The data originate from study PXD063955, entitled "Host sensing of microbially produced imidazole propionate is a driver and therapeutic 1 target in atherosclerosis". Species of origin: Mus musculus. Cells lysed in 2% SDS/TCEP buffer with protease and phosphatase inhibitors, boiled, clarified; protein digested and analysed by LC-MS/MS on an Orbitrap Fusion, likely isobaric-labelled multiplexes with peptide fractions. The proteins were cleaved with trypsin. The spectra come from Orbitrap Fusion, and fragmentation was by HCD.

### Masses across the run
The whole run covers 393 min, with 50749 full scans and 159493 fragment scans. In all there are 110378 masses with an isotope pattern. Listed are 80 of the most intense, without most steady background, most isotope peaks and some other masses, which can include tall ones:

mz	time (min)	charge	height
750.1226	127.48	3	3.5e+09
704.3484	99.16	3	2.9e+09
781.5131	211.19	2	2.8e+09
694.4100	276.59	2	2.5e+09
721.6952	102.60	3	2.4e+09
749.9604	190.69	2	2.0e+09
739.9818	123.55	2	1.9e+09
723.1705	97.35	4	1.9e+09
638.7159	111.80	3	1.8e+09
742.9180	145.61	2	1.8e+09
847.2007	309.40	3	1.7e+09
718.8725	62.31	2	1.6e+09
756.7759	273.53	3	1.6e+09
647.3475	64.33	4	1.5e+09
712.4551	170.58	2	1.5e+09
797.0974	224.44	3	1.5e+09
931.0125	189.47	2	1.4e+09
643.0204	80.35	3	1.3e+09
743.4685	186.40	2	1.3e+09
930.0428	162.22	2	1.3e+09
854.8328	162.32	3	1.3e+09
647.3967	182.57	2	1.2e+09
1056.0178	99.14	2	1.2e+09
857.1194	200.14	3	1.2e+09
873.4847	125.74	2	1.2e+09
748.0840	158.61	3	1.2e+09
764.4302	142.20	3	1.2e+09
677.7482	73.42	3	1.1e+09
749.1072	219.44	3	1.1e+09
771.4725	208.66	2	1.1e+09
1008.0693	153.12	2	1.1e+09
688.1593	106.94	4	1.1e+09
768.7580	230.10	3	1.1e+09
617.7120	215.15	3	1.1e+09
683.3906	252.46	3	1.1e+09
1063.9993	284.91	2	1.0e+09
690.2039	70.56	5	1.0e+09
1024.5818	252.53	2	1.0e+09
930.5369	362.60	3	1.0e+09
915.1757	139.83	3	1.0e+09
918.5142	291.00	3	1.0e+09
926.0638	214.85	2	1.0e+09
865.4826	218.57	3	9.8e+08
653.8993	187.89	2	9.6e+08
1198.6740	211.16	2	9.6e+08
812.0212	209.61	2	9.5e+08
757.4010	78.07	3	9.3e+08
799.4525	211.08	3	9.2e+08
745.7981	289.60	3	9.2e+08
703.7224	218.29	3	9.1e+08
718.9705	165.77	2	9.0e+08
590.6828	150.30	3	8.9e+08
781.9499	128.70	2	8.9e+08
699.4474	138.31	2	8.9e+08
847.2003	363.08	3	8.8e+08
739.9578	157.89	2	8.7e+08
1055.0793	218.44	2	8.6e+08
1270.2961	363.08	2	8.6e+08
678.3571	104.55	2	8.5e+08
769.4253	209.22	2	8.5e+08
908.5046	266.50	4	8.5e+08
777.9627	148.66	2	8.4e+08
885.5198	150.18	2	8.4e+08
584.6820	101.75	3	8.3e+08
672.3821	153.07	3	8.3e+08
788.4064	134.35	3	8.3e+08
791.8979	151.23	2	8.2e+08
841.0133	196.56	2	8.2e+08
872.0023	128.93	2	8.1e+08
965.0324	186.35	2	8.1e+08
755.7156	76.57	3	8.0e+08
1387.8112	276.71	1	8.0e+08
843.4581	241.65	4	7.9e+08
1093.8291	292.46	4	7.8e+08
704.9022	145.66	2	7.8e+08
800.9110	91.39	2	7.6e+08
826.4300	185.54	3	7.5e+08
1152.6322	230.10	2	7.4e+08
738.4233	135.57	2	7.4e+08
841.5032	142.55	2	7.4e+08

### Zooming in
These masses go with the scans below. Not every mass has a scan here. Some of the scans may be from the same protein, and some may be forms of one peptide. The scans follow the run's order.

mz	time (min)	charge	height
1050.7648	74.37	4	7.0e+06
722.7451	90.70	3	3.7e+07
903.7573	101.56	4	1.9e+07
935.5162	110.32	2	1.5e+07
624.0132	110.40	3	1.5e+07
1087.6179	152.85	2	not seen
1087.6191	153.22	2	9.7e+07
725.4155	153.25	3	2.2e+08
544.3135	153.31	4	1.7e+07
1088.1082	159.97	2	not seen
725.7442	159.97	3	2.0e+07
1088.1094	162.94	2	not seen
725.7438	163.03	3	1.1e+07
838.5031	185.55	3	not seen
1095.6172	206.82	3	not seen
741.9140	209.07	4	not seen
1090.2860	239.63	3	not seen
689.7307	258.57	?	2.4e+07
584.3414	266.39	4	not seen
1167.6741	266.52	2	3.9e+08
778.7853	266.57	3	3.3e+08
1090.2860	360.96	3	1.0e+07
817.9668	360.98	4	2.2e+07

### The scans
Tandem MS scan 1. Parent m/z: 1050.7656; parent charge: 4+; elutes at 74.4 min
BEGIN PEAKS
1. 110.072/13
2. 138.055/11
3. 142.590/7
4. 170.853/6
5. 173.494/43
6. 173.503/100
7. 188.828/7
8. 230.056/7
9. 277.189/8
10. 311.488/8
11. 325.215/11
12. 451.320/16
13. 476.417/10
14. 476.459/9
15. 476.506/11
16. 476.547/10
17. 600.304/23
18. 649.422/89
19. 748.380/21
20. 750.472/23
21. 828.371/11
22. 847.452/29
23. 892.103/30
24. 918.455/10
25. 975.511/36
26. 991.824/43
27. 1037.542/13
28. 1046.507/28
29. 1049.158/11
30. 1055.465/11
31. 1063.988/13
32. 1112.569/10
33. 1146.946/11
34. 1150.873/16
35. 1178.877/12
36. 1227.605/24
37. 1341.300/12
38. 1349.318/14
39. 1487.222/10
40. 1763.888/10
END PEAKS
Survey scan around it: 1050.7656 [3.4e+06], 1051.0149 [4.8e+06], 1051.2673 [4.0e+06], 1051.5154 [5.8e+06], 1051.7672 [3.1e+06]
Match: (tmtpro)-GEEGAVQHSQQGQENQDK(tmtpro)DIADGC(cam)METPTK(tmtpro)
Reliability: 90%
Protein: AHNAK nucleoprotein 2 (Ahnak2, A0A7N9VR94)
What each peak is: imm H 110.072, y3 2+ 325.215, y1 451.320, b9 2+ 600.304, y3 649.422, b5 748.380, y4 750.472, b6 847.452, b19 3+ 892.103, b7 975.511, b22 3+ 991.824, y13 2+ 1037.542, precursor-NH3 4+ 1046.507, b17-NH3 2+ 1055.465, b17 2+ 1063.988, b8 1112.569, b26 3+ 1150.873, y8 1227.605, b22 2+ 1487.222

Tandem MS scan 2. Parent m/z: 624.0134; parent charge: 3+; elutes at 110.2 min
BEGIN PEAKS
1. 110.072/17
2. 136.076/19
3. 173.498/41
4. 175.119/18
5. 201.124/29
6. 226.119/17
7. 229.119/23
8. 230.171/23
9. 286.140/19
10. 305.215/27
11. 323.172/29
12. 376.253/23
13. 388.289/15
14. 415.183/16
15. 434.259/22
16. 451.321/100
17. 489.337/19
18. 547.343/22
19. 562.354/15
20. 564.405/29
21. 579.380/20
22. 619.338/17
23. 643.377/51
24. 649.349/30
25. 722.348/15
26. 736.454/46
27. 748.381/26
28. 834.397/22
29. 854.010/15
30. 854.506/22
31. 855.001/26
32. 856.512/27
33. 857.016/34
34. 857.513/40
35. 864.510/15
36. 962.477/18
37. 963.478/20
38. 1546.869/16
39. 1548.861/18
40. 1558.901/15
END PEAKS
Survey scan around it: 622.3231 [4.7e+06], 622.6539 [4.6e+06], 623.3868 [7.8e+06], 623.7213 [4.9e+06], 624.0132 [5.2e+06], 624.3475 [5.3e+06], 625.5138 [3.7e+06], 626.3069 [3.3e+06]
Match: VEADVAPPQVQGDLK(tmtpro)
Reliability: 99%
Protein: AHNAK nucleoprotein 2 (Ahnak2, A0A7N9VR94)
What each peak is: a2 201.124, b2 229.119, ADV internal 286.140, tag ion 305.215, PPQ internal 323.172, b4 415.183, y1 451.321, y2 564.405, y9 2+ 643.377, y4 736.454, y5 864.510

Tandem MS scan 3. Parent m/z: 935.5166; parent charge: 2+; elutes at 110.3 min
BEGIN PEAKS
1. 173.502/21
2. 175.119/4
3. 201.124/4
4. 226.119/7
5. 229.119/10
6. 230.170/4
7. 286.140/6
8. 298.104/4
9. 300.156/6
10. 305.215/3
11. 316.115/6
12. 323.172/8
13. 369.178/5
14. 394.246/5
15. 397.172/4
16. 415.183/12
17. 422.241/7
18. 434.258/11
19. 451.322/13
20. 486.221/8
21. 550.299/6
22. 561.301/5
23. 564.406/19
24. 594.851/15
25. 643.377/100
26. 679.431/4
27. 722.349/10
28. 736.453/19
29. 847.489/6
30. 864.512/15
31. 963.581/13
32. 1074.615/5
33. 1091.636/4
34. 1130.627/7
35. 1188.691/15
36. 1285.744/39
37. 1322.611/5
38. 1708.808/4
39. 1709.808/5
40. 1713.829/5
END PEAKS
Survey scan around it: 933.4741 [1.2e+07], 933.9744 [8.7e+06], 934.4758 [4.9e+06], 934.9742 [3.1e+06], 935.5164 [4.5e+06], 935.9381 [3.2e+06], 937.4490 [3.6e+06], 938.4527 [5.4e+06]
The same neutral mass as scan 2, in a different charge state and at about the same time. Shared peaks include scan 2's b2, b4, y1, y2, y4, y5 and y9 2+.
Match: VEADVAPPQVQGDLK(tmtpro)
Reliability: 98%
Protein: AHNAK nucleoprotein 2 (Ahnak2, A0A7N9VR94)
What each peak is: a2 201.124, PQ internal 226.119, b2 229.119, ADV internal 286.140, EAD-H2O internal 298.104, b3 300.156, tag ion 305.215, EAD internal 316.115, PPQ internal 323.172, b4-H2O 397.172, b4 415.183, PPQV internal 422.241, y1 451.322, PPQVQ internal 550.299, y2 564.406, y8 2+ 594.851, y9 2+ 643.377, y3 679.431, y4 736.453, y5-NH3 847.489, y5 864.512, y6 963.581, y7-NH3 1074.615, y7 1091.636, y8 1188.691, y9 1285.744

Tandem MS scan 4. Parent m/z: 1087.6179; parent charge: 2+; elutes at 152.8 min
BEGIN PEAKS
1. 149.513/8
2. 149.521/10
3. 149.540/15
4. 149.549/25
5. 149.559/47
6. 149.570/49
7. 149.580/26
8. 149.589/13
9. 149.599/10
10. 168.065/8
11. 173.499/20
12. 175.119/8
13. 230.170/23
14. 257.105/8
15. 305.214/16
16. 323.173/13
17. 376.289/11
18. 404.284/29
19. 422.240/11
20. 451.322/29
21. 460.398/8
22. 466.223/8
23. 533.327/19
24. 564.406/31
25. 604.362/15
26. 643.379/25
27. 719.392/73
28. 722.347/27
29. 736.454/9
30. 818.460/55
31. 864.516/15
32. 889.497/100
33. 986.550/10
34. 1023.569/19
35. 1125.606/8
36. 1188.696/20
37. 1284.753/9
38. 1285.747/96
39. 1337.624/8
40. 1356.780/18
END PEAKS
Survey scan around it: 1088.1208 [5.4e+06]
Against scan 3, the neutral mass is about 304.20 Da heavier. Recurring here: that scan's y1, y2, y4, y5, y8, y9 and y9 2+. Moved by the same mass: scan 3's b2 to 533.327, b3 to 604.362, b4 to 719.392.
Match: (tmtpro)-VEADVAPPQVQGDLK(tmtpro)
Reliability: 99%
Protein: AHNAK nucleoprotein 2 (Ahnak2, A0A7N9VR94)
What each peak is: tag ion 305.214, PPQ internal 323.173, a1 376.289, b1 404.284, PPQV internal 422.240, y1 451.322, b2 533.327, y2 564.406, b3 604.362, y9 2+ 643.379, b4 719.392, y4 736.454, b5 818.460, y5 864.516, b6 889.497, b7 986.550, y8 1188.696, y9 1285.747, y10 1356.780

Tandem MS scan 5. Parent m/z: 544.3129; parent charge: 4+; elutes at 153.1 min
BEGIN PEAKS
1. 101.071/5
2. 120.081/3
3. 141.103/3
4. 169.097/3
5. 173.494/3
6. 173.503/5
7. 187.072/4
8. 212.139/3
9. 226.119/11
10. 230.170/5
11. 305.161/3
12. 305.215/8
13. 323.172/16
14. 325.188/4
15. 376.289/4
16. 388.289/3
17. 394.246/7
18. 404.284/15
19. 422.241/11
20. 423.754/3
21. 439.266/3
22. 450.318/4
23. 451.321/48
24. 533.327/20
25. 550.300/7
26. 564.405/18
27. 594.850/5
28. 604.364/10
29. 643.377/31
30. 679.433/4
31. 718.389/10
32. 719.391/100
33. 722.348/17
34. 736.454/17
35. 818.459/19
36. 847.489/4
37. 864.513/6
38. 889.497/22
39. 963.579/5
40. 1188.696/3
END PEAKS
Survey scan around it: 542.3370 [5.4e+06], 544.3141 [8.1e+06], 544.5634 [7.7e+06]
Same neutral mass as scan 4, at another charge and at about the same time. Recurring here: that scan's b5, b6, y1, y2, y4, y5, y8 and y9 2+.
Match: (tmtpro)-VEADVAPPQVQGDLK(tmtpro)
Reliability: 99%
Protein: AHNAK nucleoprotein 2 (Ahnak2, A0A7N9VR94)
What each peak is: imm Q 101.071, AP-CO internal 141.103, AP internal 169.097, AD internal 187.072, PQ internal 226.119, tag ion 305.215, PPQ internal 323.172, PQV internal 325.188, a1 376.289, b1 404.284, PPQV internal 422.241, y5-H2O 2+ 423.754, y1 451.321, b2 533.327, PPQVQ internal 550.300, y2 564.405, y8 2+ 594.850, b3 604.364, y9 2+ 643.377, y3 679.433, b4 719.391, y4 736.454, b5 818.459, y5-NH3 847.489, y5 864.513, b6 889.497, y6 963.579, y8 1188.696

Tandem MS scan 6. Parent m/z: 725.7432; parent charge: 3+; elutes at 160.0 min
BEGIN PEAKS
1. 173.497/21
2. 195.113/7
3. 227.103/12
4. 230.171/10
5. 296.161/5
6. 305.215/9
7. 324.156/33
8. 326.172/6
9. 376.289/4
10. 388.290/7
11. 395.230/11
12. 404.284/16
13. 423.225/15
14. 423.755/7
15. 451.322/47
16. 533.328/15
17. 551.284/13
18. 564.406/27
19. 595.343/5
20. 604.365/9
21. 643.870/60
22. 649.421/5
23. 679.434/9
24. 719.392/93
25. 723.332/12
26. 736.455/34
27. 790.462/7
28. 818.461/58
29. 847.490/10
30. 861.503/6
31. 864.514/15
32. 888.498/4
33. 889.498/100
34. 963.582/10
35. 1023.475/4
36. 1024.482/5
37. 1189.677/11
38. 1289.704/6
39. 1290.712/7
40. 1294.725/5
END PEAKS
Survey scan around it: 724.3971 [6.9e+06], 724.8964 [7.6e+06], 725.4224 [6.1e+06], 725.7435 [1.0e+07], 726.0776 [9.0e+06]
Compared with scan 5, the neutral mass is about 0.99 Da heavier. Recurring here: scan 5's b5, b6, y1, y2, y3, y4, y5 and y6. Shifted by that mass, divided by the ion's charge: that scan's y8 to 1189.677, y8 2+ to 595.343, y9 2+ to 643.870.
Match: (tmtpro)-VEADVAPPQ(deam)VQGDLK(tmtpro)
Reliability: 95%
Protein: AHNAK nucleoprotein 2 (Ahnak2, A0A7N9VR94)
What each peak is: PP internal 195.113, PQ(deam) internal 227.103, tag ion 305.215, PPQ(deam) internal 324.156, PQ(deam)V internal 326.172, a1 376.289, b1 404.284, PPQ(deam)V internal 423.225, y5-H2O 2+ 423.755, y1 451.322, b2 533.328, PPQ(deam)VQ internal 551.284, y2 564.406, y8 2+ 595.343, b3 604.365, y9 2+ 643.870, y3 679.434, b4 719.392, y4 736.455, a5 790.462, b5 818.461, y5-NH3 847.490, a6 861.503, y5 864.514, b6 889.498, y6 963.582, y8 1189.677

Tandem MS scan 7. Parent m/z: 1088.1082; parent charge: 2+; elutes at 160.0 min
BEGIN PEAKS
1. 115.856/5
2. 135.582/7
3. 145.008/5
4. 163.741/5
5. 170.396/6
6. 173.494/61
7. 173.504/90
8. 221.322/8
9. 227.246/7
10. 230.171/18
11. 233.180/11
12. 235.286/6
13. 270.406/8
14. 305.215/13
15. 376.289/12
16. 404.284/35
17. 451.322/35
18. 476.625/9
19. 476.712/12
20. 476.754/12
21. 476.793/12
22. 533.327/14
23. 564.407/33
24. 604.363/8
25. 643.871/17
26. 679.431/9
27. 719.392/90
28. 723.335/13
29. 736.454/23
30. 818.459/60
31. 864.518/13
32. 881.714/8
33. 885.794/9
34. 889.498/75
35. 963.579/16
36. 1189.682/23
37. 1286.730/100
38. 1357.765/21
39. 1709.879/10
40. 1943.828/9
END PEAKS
Same neutral mass as scan 6, in a different charge state and at about the same time. The peaks in common include that scan's y1, y2, y3, y4, y5, y6, y8 and y9 2+.
Match: (tmtpro)-VEADVAPPQ(deam)VQGDLK(tmtpro)
Reliability: 95%
Protein: AHNAK nucleoprotein 2 (Ahnak2, A0A7N9VR94)
What each peak is: tag ion 305.215, a1 376.289, b1 404.284, y1 451.322, b2 533.327, y2 564.407, b3 604.363, y9 2+ 643.871, y3 679.431, b4 719.392, y4 736.454, b5 818.459, y5 864.518, b6 889.498, y6 963.579, y8 1189.682, y9 1286.730, y10 1357.765

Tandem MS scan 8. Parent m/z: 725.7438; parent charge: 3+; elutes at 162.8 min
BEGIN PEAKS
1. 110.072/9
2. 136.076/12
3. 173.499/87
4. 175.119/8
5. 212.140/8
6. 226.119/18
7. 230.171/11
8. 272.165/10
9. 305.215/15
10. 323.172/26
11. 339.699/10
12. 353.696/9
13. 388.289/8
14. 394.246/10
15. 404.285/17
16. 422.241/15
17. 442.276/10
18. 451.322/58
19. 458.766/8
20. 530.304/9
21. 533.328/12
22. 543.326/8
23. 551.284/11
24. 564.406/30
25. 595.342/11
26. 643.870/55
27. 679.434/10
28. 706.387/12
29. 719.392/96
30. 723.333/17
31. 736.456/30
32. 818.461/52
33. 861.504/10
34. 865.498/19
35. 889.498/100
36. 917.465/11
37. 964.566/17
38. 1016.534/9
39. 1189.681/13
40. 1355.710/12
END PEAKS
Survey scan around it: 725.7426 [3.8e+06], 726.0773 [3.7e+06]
The same precursor as scan 6, but 3 min later. A modification may sit on another residue here, which would move the fragments between the two sites. Recurring here: that scan's b6, y1, y2, y3, y4, y8, y8 2+ and y9 2+.
Match: (tmtpro)-VEADVAPPQVQ(deam)GDLK(tmtpro)
Reliability: 99%
Protein: AHNAK nucleoprotein 2 (Ahnak2, A0A7N9VR94)
What each peak is: PQ internal 226.119, tag ion 305.215, PPQ internal 323.172, b1 404.285, PPQV internal 422.241, y1 451.322, b2 533.328, PPQVQ(deam) internal 551.284, y2 564.406, y8 2+ 595.342, y9 2+ 643.870, y3 679.434, b4 719.392, y4 736.456, b5 818.461, a6 861.504, y5 865.498, b6 889.498, y6 964.566, y8 1189.681

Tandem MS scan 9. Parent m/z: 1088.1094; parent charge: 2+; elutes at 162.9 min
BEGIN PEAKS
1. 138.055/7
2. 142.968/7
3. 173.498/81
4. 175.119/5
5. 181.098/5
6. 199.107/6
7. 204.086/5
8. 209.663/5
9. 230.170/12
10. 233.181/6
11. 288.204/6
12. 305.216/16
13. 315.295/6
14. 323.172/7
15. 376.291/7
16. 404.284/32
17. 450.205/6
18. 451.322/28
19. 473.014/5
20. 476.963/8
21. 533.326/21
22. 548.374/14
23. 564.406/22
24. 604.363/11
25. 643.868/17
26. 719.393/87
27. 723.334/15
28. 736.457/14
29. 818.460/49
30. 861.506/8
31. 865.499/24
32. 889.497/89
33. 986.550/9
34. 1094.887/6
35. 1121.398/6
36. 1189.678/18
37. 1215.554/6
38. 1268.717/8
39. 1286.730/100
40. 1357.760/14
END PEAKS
Same precursor as scan 7, but 3 min later. A modification may sit on another residue here, which would move the fragments between the two sites. Recurring here: scan 7's b6, y1, y2, y4, y8, y9, y9 2+ and y10.
Match: (tmtpro)-VEADVAPPQVQ(deam)GDLK(tmtpro)
Reliability: 98%
Protein: AHNAK nucleoprotein 2 (Ahnak2, A0A7N9VR94)
What each peak is: tag ion 305.216, PPQ internal 323.172, a1 376.291, b1 404.284, y1 451.322, b2 533.326, y2 564.406, b3 604.363, y9 2+ 643.868, b4 719.393, y4 736.457, b5 818.460, a6 861.506, y5 865.499, b6 889.497, b7 986.550, y8 1189.678, y9-H2O 1268.717, y9 1286.730, y10 1357.760

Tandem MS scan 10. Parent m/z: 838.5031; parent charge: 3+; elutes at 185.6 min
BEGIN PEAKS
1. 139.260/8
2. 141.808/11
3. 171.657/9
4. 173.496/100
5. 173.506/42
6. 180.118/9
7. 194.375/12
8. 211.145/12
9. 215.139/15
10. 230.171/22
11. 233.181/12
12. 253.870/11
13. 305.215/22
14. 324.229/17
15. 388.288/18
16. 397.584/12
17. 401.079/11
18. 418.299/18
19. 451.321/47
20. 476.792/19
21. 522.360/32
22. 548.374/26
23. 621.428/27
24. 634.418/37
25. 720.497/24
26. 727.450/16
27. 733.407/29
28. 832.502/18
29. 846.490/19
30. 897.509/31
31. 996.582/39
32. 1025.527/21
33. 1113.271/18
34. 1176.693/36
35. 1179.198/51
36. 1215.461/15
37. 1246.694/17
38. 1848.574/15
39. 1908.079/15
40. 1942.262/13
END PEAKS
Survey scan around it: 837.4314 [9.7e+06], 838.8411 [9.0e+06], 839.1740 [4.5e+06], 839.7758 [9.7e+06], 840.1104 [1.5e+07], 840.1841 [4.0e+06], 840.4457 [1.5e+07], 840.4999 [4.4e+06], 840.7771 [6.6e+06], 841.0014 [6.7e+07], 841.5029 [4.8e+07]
Match: (tmtpro)-LEGELTLADK(tmtpro)DVVAK(tmtpro)
Reliability: 99%
Protein: AHNAK nucleoprotein 2 (Ahnak2, A0A7N9VR94)
What each peak is: tag ion 305.215, b1 418.299, y1 451.321, y2 522.360, y3 621.428, y6 2+ 634.418, y4 720.497, y8 2+ 727.450, b4 733.407, precursor-H2O 3+ 832.502, b5 846.490, b11 2+ 897.509, b13 2+ 996.582, b9 1246.694

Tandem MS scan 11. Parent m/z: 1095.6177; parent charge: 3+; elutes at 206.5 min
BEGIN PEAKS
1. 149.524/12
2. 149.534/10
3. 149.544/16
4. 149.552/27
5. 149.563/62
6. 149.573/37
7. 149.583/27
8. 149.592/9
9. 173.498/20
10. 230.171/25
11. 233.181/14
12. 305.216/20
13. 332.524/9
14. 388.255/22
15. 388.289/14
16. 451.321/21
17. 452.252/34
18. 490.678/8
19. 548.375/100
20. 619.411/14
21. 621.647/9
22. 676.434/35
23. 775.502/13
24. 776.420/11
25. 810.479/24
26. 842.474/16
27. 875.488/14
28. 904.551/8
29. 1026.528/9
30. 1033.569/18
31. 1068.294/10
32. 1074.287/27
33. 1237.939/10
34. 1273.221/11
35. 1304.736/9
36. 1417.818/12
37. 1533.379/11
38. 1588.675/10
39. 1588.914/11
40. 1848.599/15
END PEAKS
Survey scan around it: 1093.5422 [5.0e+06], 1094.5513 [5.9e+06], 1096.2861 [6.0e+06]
Match: (tmtpro)-M(ox)PSFGVSAPGK(tmtpro)PSLEASLEVGAPK(tmtpro)
Reliability: 90%
Protein: AHNAK nucleoprotein 2 (Ahnak2, A0A7N9VR94)
What each peak is: tag ion 305.216, y5 2+ 388.255, y1 451.321, b1 452.252, y2 548.375, y3 619.411, y4 676.434, y5 775.502, b11 2+ 842.474, y6 904.551, b7 1026.528, b8-CH4SO 1033.569, precursor-CH4SO 3+ 1074.287, y10 1304.736, y11 1417.818

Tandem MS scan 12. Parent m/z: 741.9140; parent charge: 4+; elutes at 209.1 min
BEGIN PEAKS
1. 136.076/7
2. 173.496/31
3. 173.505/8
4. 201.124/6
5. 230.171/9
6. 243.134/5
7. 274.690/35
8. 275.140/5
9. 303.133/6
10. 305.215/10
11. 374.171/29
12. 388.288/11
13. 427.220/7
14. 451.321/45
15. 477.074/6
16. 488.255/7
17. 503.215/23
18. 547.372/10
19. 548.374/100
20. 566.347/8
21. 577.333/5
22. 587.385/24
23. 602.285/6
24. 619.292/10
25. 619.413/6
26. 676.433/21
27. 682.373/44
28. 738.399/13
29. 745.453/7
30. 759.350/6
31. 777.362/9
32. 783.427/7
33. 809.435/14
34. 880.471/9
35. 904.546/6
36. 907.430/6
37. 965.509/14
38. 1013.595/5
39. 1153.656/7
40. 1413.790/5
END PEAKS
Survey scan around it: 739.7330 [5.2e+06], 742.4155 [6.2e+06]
Against scan 11, the neutral mass is about 320.20 Da lighter. Shared peaks include that scan's y1, y2, y3, y4 and y6. Moved by the same mass, divided by the ion's charge: scan 11's b11 2+ to 682.373.
Match: MPSFGVSAPGK(tmtpro)PSLEASLEVGAPK(tmtpro)
Reliability: 90%
Protein: AHNAK nucleoprotein 2 (Ahnak2, A0A7N9VR94)
What each peak is: SL internal 201.124, LE internal 243.134, y2 2+ 274.690, tag ion 305.215, PSLE internal 427.220, y1 451.321, PSFGV internal 488.255, y2 548.374, PGK(tmtpro) internal 587.385, b6 619.292, y3 619.413, y4 676.433, b11 2+ 682.373, b8-H2O 759.350, b8 777.362, y6 904.546, b17-H2O 2+ 965.509

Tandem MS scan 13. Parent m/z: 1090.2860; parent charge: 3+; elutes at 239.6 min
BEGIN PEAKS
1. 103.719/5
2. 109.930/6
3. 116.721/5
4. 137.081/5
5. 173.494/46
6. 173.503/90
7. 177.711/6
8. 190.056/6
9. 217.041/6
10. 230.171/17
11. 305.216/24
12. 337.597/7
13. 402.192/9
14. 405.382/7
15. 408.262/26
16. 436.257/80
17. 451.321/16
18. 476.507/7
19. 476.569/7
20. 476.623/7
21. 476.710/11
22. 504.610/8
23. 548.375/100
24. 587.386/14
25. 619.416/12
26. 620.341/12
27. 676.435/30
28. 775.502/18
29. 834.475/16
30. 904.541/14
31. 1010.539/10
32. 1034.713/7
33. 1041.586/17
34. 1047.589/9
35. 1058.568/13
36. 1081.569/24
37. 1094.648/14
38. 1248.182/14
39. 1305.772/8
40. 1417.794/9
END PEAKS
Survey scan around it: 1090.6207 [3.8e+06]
Against scan 12, the neutral mass is about 304.21 Da heavier. The peaks in common include that scan's y1, y2, y3, y4 and y6. Shifted by that mass, divided by the ion's charge: scan 12's b8 to 1081.569, b11 2+ to 834.475.
Match: (tmtpro)-MPSFGVSAPGK(tmtpro)PSLEASLEVGAPK(tmtpro)
Reliability: 99%
Protein: AHNAK nucleoprotein 2 (Ahnak2, A0A7N9VR94)
What each peak is: tag ion 305.216, a1 408.262, b1 436.257, y1 451.321, y2 548.375, PGK(tmtpro) internal 587.386, y3 619.416, b3 620.341, y4 676.435, y5 775.502, b11 2+ 834.475, y6 904.541, b7 1010.539, b15 2+ 1047.589, b8 1081.569, y16 2+ 1094.648

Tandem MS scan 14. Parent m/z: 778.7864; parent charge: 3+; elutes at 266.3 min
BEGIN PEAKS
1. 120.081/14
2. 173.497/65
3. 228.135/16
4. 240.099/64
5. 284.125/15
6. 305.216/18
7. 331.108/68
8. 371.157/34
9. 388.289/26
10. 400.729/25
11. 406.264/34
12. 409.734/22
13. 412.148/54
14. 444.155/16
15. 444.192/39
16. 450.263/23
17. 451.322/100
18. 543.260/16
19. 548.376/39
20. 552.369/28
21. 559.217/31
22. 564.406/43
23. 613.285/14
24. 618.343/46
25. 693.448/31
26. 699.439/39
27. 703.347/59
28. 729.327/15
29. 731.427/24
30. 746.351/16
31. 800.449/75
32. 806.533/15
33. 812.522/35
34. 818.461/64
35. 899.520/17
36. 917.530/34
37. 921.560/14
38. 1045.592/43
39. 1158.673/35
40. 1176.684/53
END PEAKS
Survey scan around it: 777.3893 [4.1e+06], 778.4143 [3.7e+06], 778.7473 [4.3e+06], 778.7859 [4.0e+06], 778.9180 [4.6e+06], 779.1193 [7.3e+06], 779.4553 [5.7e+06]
Match: (tmtpro)-TPDLSVQLPSADLELK(tmtpro)
Reliability: 99%
Protein: AHNAK nucleoprotein 2 (Ahnak2, A0A7N9VR94)
What each peak is: VQ internal 228.135, tag ion 305.216, PSAD internal 371.157, b1 406.264, y1 451.322, y2 564.406, PSADLE internal 613.285, b3 618.343, y3 693.448, b4 731.427, b5-H2O 800.449, y4 806.533, b5 818.461, b6-H2O 899.520, b6 917.530, y5 921.560, b7 1045.592, b8 1158.673, y8 1176.684

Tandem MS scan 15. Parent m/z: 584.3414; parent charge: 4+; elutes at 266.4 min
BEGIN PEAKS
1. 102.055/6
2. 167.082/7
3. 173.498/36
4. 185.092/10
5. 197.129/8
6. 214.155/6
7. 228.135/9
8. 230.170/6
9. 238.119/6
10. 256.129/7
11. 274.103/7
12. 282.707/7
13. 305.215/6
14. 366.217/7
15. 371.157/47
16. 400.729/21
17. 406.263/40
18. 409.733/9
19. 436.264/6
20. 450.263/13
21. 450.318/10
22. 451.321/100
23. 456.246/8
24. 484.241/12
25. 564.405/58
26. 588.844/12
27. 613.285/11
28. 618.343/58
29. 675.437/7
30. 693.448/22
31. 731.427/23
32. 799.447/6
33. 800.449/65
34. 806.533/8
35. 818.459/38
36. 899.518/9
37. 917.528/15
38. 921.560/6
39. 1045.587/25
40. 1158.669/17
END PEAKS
Same neutral mass as scan 14, in a different charge state and at about the same time. Recurring here: scan 14's b6, b7, b8, y1, y2, y3, y4 and y5.
Match: (tmtpro)-TPDLSVQLPSADLELK(tmtpro)
Reliability: 99%
Protein: AHNAK nucleoprotein 2 (Ahnak2, A0A7N9VR94)
What each peak is: imm E 102.055, PS-H2O internal 167.082, PS internal 185.092, VQ internal 228.135, PSA-H2O internal 238.119, PSA internal 256.129, SAD internal 274.103, y2 2+ 282.707, tag ion 305.215, PSAD internal 371.157, b1 406.263, y1 451.321, PSADL internal 484.241, y2 564.405, y8 2+ 588.844, PSADLE internal 613.285, b3 618.343, y3-H2O 675.437, y3 693.448, b4 731.427, b5-H2O 800.449, y4 806.533, b5 818.459, b6-H2O 899.518, b6 917.528, y5 921.560, b7 1045.587, b8 1158.669

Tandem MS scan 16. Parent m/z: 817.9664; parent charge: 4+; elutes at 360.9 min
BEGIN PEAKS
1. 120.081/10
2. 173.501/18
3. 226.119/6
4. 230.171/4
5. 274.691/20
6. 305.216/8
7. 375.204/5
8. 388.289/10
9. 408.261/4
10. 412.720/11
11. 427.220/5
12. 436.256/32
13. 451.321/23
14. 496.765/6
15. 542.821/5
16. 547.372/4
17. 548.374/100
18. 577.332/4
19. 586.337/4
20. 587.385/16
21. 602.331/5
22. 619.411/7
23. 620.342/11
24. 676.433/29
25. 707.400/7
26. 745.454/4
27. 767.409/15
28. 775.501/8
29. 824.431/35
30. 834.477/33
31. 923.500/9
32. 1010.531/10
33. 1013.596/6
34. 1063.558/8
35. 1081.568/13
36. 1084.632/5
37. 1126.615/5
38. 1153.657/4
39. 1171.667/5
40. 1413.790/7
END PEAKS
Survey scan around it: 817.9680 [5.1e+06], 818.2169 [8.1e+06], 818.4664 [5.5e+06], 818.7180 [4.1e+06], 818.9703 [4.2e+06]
The same neutral mass as scan 13, in a different charge state, but 121 min later. Shared peaks include that scan's b7, b8, b11 2+, y1, y2, y3, y4 and y5.
Match: (tmtpro)-MPSFGVSAPGK(tmtpro)PSLEASLEVGAPK(tmtpro)
Reliability: 99%
Protein: AHNAK nucleoprotein 2 (Ahnak2, A0A7N9VR94)
What each peak is: imm F 120.081, APG internal 226.119, y2 2+ 274.691, tag ion 305.216, a1 408.261, PSLE internal 427.220, b1 436.256, y1 451.321, y2 548.374, PGK(tmtpro) internal 587.385, b3-H2O 602.331, y3 619.411, b3 620.342, y4 676.433, b4 767.409, y5 775.501, b5 824.431, b11 2+ 834.477, b6 923.500, b7 1010.531, b8-H2O 1063.558, b8 1081.568, b17 2+ 1126.615

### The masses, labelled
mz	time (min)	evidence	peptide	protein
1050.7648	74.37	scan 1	(tmtpro)-GEEGAVQHSQQGQENQDK(tmtpro)DIADGC(cam)METPTK(tmtpro)	Ahnak2
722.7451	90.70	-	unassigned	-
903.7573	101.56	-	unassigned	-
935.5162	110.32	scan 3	VEADVAPPQVQGDLK(tmtpro)	Ahnak2
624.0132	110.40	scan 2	VEADVAPPQVQGDLK(tmtpro)	Ahnak2
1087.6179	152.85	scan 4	(tmtpro)-VEADVAPPQVQGDLK(tmtpro)	Ahnak2
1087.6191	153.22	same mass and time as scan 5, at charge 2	(tmtpro)-VEADVAPPQVQGDLK(tmtpro)	Ahnak2
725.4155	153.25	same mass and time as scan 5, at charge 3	(tmtpro)-VEADVAPPQVQGDLK(tmtpro)	Ahnak2
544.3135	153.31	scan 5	(tmtpro)-VEADVAPPQVQGDLK(tmtpro)	Ahnak2
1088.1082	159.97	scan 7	(tmtpro)-VEADVAPPQ(deam)VQGDLK(tmtpro)	Ahnak2
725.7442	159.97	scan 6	(tmtpro)-VEADVAPPQ(deam)VQGDLK(tmtpro)	Ahnak2
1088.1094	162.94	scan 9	(tmtpro)-VEADVAPPQVQ(deam)GDLK(tmtpro)	Ahnak2
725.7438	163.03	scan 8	(tmtpro)-VEADVAPPQVQ(deam)GDLK(tmtpro)	Ahnak2
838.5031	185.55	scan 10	(tmtpro)-LEGELTLADK(tmtpro)DVVAK(tmtpro)	Ahnak2
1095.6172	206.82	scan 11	(tmtpro)-M(ox)PSFGVSAPGK(tmtpro)PSLEASLEVGAPK(tmtpro)	Ahnak2
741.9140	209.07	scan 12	MPSFGVSAPGK(tmtpro)PSLEASLEVGAPK(tmtpro)	Ahnak2
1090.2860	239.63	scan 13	(tmtpro)-MPSFGVSAPGK(tmtpro)PSLEASLEVGAPK(tmtpro)	Ahnak2
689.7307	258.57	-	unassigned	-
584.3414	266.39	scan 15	(tmtpro)-TPDLSVQLPSADLELK(tmtpro)	Ahnak2
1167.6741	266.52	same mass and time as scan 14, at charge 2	(tmtpro)-TPDLSVQLPSADLELK(tmtpro)	Ahnak2
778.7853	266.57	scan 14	(tmtpro)-TPDLSVQLPSADLELK(tmtpro)	Ahnak2
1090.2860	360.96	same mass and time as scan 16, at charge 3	(tmtpro)-MPSFGVSAPGK(tmtpro)PSLEASLEVGAPK(tmtpro)	Ahnak2
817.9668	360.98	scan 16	(tmtpro)-MPSFGVSAPGK(tmtpro)PSLEASLEVGAPK(tmtpro)	Ahnak2

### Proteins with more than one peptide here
- Scans 1, 2, 3, 4, 5, 6, 7, 8, 9, 10, 11, 12, 13, 14, 15 and 16: 5 peptides of AHNAK nucleoprotein 2 (Ahnak2, A0A7N9VR94). These scans cover residues 195-224, 476-490 and 501-555 of its 3501 residues.